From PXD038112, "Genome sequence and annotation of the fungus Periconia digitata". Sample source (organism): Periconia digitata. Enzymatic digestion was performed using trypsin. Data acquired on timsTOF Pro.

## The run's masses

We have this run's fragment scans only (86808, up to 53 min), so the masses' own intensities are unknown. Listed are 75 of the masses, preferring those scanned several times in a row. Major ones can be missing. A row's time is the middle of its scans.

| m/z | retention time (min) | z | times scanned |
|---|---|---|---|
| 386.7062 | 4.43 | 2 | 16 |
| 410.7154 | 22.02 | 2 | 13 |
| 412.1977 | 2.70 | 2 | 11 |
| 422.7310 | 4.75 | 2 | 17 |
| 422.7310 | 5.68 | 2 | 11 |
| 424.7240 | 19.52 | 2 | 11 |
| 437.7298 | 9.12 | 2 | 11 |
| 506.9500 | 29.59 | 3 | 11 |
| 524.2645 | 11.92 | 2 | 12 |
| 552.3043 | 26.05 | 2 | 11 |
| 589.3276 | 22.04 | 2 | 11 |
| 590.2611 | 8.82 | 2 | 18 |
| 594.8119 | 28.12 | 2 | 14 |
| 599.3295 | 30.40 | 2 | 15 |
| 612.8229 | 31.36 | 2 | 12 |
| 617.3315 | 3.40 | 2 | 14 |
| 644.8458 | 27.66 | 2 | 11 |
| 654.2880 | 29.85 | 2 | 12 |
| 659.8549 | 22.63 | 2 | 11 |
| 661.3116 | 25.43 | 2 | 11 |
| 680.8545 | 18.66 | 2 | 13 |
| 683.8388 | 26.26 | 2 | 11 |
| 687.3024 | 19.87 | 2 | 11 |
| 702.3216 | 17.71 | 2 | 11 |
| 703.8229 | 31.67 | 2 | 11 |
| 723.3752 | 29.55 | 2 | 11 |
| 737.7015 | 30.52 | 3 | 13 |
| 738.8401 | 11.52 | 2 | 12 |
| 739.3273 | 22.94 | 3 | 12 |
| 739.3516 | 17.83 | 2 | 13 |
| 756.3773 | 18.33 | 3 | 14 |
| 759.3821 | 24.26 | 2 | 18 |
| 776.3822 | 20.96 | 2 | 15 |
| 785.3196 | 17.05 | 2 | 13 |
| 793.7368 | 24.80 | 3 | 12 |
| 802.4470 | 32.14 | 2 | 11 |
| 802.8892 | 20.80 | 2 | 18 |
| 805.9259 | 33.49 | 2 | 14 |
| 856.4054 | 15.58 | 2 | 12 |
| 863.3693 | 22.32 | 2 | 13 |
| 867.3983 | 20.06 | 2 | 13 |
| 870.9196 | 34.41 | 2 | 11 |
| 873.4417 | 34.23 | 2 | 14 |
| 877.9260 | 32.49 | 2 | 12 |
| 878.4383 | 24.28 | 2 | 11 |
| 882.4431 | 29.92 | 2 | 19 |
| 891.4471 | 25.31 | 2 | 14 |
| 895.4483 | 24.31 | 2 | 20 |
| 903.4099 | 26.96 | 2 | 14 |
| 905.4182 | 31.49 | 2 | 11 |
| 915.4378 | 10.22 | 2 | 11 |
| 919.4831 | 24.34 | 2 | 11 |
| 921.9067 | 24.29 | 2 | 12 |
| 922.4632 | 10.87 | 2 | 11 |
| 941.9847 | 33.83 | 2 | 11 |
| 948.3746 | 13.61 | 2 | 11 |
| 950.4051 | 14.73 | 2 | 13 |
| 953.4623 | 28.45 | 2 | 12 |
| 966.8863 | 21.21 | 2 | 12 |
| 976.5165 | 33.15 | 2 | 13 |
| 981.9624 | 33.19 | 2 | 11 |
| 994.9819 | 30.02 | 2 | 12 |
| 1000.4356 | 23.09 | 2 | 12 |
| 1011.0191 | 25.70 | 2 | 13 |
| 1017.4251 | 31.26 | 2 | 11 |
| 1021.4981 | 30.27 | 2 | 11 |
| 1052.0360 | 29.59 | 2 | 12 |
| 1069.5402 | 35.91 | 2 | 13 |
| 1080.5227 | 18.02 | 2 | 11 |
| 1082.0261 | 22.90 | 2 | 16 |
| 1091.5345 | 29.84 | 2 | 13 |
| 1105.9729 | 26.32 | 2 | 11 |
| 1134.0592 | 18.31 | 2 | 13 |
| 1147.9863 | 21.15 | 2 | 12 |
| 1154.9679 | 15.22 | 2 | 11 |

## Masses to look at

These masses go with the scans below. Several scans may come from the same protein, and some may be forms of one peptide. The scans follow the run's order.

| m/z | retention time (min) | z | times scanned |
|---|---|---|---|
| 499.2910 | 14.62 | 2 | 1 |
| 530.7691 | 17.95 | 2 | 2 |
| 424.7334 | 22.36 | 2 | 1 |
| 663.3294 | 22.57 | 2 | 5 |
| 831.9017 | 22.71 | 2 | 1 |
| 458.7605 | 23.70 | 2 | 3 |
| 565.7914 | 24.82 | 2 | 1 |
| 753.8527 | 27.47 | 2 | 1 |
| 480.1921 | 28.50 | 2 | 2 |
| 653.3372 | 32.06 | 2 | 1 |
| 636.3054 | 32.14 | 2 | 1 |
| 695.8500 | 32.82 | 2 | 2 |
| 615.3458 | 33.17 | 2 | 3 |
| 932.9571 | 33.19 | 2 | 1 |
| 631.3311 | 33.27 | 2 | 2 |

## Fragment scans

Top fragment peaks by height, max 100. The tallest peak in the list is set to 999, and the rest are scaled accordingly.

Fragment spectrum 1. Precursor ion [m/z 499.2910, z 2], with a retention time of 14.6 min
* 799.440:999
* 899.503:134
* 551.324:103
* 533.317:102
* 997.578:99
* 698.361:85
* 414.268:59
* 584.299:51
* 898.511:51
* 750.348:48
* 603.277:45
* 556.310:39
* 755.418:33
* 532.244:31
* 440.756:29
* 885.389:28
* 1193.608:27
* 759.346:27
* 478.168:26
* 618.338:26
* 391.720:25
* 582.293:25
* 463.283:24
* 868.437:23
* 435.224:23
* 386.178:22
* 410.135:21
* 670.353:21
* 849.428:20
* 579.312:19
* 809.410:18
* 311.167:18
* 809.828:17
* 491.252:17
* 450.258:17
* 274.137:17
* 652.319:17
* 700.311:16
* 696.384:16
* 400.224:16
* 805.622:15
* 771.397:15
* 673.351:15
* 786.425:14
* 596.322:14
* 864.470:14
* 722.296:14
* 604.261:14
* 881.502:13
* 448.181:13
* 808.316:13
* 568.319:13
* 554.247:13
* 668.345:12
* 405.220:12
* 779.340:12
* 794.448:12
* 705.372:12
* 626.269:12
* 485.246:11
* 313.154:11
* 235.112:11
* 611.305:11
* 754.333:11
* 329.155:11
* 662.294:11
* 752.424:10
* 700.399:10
Possible sequences:
1. VVTFHPIGK (0.99)
Fragment ions: y7+ 799.440; y5+ 551.324; parent+ 997.578; y4+ 414.268; y8+ 898.511; y8-H2O++ 440.756; int TFH 386.178; y7++ 400.224; int HPIG 405.220; b7+ 794.448; int VTFH 485.246

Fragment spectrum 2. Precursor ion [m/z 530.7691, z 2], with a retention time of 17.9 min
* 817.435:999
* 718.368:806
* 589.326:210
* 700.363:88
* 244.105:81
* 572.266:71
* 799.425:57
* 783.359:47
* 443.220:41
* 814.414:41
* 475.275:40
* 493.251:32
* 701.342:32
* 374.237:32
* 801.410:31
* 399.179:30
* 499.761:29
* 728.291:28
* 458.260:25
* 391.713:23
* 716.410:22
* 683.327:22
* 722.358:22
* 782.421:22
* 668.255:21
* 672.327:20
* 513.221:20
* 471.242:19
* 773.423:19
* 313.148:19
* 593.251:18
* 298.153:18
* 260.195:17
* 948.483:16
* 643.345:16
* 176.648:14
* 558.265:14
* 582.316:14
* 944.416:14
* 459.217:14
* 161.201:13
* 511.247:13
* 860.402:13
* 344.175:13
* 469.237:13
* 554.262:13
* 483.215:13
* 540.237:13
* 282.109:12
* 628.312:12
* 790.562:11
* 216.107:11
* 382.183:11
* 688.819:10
Possible sequences:
1. GWVENTNLK (0.99)
Fragment ions: y7+ 817.435; y6+ 718.368; y5+ 589.326; y6-H2O+ 700.363; b2+ 244.105; y7-H2O+ 799.425; int NTNL 443.220; y8-H2O++ 493.251; y6-NH3+ 701.342; y3+ 374.237; y4-NH3+ 458.260; y2+ 260.195

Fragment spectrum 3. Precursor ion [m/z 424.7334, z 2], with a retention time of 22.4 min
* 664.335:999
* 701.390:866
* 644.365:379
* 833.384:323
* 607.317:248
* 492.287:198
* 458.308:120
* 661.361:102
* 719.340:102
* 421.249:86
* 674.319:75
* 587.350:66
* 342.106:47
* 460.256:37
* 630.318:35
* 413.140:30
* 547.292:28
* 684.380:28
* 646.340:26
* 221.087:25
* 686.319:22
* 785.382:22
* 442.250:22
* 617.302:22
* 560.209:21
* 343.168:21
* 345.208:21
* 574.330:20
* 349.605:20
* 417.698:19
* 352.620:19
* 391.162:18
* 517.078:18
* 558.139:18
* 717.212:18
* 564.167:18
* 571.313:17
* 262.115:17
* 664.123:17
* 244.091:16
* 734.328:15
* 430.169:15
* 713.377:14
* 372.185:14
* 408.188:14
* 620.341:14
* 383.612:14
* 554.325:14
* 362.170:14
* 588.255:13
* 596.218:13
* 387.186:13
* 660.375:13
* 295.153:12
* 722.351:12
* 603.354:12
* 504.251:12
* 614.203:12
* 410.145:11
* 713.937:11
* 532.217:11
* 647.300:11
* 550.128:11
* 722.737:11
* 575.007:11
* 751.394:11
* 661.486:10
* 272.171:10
Possible sequences:
1. FGGELLGR (0.98)
Fragment ions: y7+ 701.390; y6+ 644.365; y4+ 458.308; y5+ 587.350; y7-NH3+ 684.380; b4+ 391.162; b3+ 262.115; int GGE 244.091; b5+ 504.251

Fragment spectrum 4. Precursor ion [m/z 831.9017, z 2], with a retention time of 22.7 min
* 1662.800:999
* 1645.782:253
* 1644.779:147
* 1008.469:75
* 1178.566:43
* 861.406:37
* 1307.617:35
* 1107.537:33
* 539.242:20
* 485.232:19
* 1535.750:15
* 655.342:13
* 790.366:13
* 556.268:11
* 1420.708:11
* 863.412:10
Possible sequences:
1. QNLEAVFADEENKR (0.99)
Fragment ions: parent+ 1662.800; y8+ 1008.469; y10+ 1178.566; y7+ 861.406; y11+ 1307.617; y9+ 1107.537; b5-NH3+ 539.242; b4+ 485.232; b6+ 655.342; y6+ 790.366; b5+ 556.268; y12+ 1420.708

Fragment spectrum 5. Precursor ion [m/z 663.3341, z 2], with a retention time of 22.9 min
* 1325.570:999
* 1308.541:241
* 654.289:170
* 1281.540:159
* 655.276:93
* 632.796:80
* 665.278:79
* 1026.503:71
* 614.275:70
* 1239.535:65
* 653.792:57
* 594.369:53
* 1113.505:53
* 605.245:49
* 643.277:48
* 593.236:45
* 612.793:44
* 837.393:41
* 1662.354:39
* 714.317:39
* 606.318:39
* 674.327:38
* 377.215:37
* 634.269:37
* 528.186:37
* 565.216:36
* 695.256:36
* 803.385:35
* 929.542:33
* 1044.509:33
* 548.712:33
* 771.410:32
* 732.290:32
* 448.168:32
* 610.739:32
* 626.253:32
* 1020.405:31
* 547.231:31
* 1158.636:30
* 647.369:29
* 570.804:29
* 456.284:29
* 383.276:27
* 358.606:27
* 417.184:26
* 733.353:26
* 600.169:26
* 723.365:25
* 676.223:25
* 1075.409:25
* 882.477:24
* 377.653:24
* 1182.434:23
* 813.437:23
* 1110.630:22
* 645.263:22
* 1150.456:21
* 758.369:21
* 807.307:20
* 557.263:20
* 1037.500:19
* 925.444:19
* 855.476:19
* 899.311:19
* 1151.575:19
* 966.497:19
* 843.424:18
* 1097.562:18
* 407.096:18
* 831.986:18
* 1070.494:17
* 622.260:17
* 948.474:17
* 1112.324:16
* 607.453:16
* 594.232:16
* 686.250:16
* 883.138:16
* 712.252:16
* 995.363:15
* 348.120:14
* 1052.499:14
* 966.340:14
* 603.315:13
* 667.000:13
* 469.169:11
Possible sequences: unknown

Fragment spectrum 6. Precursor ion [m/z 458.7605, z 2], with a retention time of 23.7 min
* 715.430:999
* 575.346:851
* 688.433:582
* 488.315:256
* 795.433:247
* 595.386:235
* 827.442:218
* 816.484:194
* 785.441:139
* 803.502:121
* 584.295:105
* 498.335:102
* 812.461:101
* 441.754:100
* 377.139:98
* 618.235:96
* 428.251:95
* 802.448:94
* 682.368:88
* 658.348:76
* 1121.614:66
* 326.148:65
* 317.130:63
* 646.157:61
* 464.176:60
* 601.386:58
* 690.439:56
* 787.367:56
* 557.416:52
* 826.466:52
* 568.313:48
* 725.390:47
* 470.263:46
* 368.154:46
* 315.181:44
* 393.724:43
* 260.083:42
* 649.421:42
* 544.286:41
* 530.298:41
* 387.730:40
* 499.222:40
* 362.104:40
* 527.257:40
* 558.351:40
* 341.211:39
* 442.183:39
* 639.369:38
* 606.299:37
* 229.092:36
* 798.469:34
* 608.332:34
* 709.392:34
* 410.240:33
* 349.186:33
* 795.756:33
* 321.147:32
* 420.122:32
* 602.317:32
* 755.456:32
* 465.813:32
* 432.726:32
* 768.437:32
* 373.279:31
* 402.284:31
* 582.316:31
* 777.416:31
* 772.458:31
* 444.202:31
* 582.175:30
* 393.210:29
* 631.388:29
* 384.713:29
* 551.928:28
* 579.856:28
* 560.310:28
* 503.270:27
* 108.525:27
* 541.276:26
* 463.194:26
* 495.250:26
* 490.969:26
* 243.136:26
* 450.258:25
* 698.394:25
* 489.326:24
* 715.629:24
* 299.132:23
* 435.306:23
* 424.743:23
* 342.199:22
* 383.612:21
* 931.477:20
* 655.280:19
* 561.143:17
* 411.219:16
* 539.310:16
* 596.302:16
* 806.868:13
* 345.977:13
Possible sequences: unassigned

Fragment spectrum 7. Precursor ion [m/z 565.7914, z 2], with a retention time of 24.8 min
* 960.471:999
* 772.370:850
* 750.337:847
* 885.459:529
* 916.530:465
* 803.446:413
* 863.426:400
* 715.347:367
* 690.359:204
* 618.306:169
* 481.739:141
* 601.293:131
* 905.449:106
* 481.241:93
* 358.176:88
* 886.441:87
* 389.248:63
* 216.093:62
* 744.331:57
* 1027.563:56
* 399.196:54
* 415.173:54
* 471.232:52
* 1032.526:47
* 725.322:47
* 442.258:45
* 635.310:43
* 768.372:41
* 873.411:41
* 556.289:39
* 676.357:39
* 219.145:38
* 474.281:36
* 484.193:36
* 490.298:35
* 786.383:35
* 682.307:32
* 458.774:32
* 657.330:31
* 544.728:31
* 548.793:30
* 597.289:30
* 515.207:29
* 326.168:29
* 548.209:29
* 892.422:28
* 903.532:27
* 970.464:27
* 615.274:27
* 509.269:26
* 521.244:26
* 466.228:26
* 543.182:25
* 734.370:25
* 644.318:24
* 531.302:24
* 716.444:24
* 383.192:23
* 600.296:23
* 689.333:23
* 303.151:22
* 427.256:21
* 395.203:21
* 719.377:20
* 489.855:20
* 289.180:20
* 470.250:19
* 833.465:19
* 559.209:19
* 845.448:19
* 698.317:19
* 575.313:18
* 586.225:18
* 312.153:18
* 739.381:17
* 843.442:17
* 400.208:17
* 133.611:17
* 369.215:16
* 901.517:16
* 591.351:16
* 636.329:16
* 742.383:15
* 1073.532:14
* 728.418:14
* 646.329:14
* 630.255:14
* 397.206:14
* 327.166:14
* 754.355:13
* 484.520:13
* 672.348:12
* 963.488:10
Possible sequences: no reliable match

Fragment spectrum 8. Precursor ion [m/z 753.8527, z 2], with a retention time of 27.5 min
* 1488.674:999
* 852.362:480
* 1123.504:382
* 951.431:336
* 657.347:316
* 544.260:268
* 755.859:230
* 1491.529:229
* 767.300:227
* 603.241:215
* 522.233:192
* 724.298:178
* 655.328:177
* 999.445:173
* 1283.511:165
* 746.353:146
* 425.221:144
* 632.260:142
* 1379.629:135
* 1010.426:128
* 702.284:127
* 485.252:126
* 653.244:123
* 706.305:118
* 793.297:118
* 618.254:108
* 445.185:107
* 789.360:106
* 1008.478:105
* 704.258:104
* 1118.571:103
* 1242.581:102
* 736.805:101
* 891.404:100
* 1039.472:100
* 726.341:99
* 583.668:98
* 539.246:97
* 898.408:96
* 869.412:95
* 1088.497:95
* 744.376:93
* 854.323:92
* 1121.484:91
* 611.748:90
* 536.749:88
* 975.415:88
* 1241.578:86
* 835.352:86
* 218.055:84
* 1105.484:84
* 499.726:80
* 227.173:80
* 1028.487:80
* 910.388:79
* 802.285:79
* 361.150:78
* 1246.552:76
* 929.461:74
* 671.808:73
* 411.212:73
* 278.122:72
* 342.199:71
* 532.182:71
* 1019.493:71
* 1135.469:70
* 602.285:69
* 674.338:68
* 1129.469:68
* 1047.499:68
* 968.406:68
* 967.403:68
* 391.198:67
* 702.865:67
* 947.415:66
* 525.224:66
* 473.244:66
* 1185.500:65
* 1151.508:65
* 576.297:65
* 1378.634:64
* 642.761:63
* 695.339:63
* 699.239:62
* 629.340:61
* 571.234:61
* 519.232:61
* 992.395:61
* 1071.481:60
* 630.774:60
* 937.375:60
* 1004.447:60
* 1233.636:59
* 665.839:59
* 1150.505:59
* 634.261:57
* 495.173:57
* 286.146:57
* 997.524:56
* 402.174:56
Relative to scan 4, the neutral mass is about 156.10 Da lighter. The peaks in common include scan 4's b6+. Moved by the same mass: scan 4's y6+ to 634.261 (y5+ here), y8+ to 852.362 (y7+ here), y9+ to 951.431 (y8+ here), y11+ to 1151.508 (y10+ here).
Possible sequences:
1. QNLEAVFADEENK (0.90)
Fragment ions: y7+ 852.362; y8+ 951.431; b6+ 655.328; b11+ 1246.552; y10+ 1151.508; y12+ 1378.634; y4+ 519.232; y9-H2O+ 1004.447; y5+ 634.261

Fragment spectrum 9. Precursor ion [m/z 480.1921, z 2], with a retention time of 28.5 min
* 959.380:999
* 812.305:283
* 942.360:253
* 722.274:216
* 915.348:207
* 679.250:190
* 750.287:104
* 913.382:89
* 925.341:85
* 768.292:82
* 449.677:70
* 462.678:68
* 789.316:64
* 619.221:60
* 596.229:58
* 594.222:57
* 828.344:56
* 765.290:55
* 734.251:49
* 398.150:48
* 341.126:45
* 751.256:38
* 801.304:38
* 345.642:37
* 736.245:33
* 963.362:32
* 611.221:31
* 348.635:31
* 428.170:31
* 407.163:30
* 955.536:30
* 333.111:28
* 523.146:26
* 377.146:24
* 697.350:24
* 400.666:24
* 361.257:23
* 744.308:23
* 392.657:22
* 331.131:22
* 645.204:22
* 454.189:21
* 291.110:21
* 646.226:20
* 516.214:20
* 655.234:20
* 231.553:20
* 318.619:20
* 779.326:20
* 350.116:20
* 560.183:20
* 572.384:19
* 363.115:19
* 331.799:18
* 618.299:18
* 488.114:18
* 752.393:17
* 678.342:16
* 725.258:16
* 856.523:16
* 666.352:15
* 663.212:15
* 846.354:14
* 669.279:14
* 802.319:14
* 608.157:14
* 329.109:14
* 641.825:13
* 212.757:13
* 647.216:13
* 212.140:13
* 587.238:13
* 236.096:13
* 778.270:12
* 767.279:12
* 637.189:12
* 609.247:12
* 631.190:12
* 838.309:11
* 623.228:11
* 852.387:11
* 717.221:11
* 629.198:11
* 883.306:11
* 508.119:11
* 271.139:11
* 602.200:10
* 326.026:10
Possible sequences: unassigned

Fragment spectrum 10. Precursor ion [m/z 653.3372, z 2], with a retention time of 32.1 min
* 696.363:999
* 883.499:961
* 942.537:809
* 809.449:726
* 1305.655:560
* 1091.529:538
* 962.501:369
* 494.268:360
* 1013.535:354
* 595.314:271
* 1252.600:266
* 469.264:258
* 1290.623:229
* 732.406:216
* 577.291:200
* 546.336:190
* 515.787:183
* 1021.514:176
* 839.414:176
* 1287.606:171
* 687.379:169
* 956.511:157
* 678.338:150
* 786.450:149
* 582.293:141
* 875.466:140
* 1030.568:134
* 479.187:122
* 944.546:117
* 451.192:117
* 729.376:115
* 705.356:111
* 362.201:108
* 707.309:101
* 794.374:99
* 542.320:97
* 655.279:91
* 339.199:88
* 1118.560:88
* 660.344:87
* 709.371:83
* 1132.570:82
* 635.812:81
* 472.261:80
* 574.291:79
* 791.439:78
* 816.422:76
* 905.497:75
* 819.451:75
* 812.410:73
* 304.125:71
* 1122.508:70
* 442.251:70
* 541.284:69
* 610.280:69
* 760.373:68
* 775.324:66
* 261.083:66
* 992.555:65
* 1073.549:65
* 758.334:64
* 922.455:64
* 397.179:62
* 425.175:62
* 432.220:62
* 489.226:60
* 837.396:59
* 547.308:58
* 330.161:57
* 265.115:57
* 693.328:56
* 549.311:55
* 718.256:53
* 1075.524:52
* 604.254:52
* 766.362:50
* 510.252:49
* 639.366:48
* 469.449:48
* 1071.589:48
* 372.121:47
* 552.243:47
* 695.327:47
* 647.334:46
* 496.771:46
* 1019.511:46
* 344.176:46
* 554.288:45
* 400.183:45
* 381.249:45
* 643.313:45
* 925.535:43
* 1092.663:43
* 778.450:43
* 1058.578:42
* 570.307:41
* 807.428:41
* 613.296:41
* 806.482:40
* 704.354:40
Possible sequences:
1. TLESGIQEMLGK (0.55)
Fragment ions: y10+ 1091.529; y9+ 962.501; y5+ 577.291; y8+ 875.466; b7+ 729.376; y6+ 705.356; y10-H2O+ 1073.549; b3+ 344.176

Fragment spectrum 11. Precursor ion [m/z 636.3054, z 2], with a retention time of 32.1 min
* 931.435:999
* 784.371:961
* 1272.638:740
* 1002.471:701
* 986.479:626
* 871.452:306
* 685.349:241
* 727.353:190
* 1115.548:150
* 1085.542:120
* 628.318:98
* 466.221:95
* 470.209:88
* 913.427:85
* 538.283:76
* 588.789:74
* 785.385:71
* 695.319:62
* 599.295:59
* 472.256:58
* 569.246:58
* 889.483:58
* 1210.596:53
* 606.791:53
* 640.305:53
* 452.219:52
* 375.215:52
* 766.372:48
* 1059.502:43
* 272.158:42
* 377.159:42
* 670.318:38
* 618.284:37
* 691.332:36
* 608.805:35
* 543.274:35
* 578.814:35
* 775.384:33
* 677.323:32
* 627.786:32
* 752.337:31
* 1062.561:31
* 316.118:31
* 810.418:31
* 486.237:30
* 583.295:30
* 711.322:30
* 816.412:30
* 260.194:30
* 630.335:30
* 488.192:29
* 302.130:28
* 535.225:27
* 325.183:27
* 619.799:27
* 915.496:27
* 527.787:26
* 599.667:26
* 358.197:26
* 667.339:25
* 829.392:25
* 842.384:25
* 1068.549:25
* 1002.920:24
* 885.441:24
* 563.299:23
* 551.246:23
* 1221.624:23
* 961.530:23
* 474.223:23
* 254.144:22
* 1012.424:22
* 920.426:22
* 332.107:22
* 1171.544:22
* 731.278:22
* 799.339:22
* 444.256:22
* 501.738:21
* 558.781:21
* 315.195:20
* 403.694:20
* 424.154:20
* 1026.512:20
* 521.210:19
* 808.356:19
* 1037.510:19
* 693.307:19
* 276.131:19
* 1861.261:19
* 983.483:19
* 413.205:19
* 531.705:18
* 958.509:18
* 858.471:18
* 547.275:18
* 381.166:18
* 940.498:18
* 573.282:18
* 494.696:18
Possible sequences:
1. GEVDSVFYDLK (0.99)
Fragment ions: y8+ 986.479; y7+ 871.452; y5+ 685.349; y9+ 1085.542; y4+ 538.283; b6-H2O+ 569.246; y3+ 375.215; y9++ 543.274; parent-NH3++ 627.786; y2+ 260.194; b5+ 488.192; int VDS 302.130; y3-NH3+ 358.197; y5-H2O+ 667.339; b9+ 1012.424

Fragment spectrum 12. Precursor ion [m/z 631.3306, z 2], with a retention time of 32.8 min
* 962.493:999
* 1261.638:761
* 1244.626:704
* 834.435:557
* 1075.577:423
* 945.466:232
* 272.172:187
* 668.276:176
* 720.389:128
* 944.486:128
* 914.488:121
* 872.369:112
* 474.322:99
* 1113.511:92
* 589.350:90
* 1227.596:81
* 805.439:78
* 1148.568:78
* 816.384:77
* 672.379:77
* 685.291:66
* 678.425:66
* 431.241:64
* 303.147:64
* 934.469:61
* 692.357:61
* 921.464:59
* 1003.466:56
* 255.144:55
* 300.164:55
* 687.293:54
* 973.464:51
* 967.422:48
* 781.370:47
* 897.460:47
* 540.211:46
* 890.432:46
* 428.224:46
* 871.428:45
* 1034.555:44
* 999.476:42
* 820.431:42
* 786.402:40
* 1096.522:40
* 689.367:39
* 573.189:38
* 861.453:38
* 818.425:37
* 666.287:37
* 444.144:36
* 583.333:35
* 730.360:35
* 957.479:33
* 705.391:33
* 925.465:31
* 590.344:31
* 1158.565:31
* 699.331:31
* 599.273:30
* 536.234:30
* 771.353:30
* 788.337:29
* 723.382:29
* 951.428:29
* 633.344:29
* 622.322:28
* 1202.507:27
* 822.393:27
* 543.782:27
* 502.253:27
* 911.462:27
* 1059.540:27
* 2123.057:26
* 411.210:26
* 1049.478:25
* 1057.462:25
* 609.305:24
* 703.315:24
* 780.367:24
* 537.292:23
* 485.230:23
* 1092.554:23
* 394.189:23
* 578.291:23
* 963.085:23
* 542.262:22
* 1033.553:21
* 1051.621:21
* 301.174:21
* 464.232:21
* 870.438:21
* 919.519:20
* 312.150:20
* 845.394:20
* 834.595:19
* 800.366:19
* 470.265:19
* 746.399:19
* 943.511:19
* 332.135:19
Possible sequences:
1. WLQNMDTLIK (0.99)
Fragment ions: y8+ 962.493; y7+ 834.435; y9+ 1075.577; y8-NH3+ 945.466; a2+ 272.172; y6+ 720.389; y8-H2O+ 944.486; b7-NH3+ 872.369; y4+ 474.322; y5+ 589.350; b2+ 300.164; b3+ 428.224; b6+ 788.337; parent-H2O++ 622.322; b3-NH3+ 411.210; b4+ 542.262

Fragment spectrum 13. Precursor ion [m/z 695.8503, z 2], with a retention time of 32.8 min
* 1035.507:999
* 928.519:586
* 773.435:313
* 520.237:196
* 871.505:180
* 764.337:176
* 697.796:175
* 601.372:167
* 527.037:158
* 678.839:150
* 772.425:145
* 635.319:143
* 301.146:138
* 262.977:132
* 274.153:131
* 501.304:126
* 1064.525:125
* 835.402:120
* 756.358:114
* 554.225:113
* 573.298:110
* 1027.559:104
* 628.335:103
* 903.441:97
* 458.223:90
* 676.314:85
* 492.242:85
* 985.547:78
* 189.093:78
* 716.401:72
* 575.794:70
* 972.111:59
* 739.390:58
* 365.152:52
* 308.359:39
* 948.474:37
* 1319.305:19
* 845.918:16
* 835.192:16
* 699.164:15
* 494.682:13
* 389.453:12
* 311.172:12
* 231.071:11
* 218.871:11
Possible sequences: unidentified

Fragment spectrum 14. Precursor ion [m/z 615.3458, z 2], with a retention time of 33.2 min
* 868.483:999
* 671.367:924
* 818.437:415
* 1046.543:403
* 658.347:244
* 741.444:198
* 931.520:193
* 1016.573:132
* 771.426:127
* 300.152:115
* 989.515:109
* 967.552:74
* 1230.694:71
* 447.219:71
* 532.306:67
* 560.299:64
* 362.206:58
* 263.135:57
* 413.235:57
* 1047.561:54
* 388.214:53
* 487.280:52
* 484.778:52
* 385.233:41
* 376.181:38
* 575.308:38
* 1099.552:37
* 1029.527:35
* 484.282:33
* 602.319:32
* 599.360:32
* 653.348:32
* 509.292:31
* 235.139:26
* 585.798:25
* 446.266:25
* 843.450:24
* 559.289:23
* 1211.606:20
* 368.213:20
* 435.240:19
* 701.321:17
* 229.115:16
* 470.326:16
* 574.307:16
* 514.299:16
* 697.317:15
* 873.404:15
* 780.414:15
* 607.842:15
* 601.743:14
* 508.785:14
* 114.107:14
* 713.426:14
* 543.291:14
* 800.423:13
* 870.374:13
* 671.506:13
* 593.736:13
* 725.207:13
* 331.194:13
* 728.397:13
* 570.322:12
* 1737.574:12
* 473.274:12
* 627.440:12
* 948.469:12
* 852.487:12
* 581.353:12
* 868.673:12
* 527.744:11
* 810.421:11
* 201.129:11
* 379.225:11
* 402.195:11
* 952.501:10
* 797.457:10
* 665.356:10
Possible sequences: no reliable match

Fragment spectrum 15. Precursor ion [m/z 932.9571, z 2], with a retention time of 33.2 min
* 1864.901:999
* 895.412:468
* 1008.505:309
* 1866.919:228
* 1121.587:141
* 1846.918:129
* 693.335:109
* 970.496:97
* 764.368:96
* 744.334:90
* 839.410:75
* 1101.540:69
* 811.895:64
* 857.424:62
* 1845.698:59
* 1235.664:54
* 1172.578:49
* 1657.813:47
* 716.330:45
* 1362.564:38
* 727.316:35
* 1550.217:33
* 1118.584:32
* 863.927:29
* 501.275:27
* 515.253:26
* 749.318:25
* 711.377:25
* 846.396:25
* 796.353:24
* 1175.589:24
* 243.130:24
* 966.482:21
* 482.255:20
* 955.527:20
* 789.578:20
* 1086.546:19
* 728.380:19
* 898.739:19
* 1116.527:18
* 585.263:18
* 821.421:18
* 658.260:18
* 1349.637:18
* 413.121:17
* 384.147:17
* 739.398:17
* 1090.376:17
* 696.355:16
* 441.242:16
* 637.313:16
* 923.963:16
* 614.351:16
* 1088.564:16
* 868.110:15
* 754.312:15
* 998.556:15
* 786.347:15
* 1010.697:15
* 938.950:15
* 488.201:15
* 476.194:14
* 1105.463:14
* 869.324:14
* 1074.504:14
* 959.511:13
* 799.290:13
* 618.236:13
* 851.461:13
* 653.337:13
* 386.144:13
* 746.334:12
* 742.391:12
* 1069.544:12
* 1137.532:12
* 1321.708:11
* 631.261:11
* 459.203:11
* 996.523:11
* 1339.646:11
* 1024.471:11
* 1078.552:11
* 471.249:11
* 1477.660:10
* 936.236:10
Possible sequences:
1. LEDEGSLLIMAGTESTAK (0.90)
Fragment ions: parent+ 1864.901; y9+ 895.412; y10+ 1008.505; y11+ 1121.587; y7+ 693.335; b9+ 970.496; y8+ 764.368; b7+ 744.334; b8-H2O+ 839.410; b10+ 1101.540; y16++ 811.895; b8+ 857.424; b11+ 1172.578; b2+ 243.130; parent-H2O++ 923.963; y13+ 1321.708; b6+ 631.261

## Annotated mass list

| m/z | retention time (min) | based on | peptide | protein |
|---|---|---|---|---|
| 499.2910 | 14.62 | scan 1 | VVTFHPIGK | Xanthine/uracil permease (A0A9W4XFX2) |
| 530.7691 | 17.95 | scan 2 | GWVENTNLK | Xanthine/uracil permease (A0A9W4XFX2) |
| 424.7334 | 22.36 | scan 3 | FGGELLGR | GDP-Man:Man(3)GlcNAc(2)-PP-Dol alpha-1,2-mannosyltransferase (A0A9W4UNS7) |
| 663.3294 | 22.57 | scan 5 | unknown | - |
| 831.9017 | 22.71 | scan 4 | QNLEAVFADEENKR | Cytochrome P450 (A0A9W4UX45) |
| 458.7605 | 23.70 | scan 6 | unknown | - |
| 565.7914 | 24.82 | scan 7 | unknown | - |
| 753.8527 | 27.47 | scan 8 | QNLEAVFADEENK | Cytochrome P450 (A0A9W4UX45) |
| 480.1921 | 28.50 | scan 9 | unknown | - |
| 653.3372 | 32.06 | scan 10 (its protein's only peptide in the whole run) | TLESGIQEMLGK (uncertain) | Uncharacterized protein (A0A9W4XXK0), if the peptide is right (rests on one peptide) |
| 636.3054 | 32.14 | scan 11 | GEVDSVFYDLK | Cytochrome P450 (A0A9W4UX45) |
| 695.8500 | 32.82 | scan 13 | unknown | - |
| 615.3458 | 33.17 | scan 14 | unknown | - |
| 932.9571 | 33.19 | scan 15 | LEDEGSLLIMAGTESTAK | Cytochrome P450 (A0A9W4UX45) |
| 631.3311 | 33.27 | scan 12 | WLQNMDTLIK | GDP-Man:Man(3)GlcNAc(2)-PP-Dol alpha-1,2-mannosyltransferase (A0A9W4UNS7) |

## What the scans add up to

- Scans 1 and 2: 2 peptides of Xanthine/uracil permease (PDIGIT_LOCUS3435, A0A9W4XFX2). These scans cover residues 81-89 and 383-391 of its 654 residues.
- Scans 3 and 12: 2 peptides of GDP-Man:Man(3)GlcNAc(2)-PP-Dol alpha-1,2-mannosyltransferase (PDIGIT_LOCUS11510, A0A9W4UNS7). These scans cover residues 99-106 and 603-612 of its 621 residues.
- Scans 4, 8, 11 and 15: 4 peptides of Cytochrome P450 (PDIGIT_LOCUS15184, A0A9W4UX45). These scans cover residues 258-271, 273-283 and 298-315 of its 502 residues.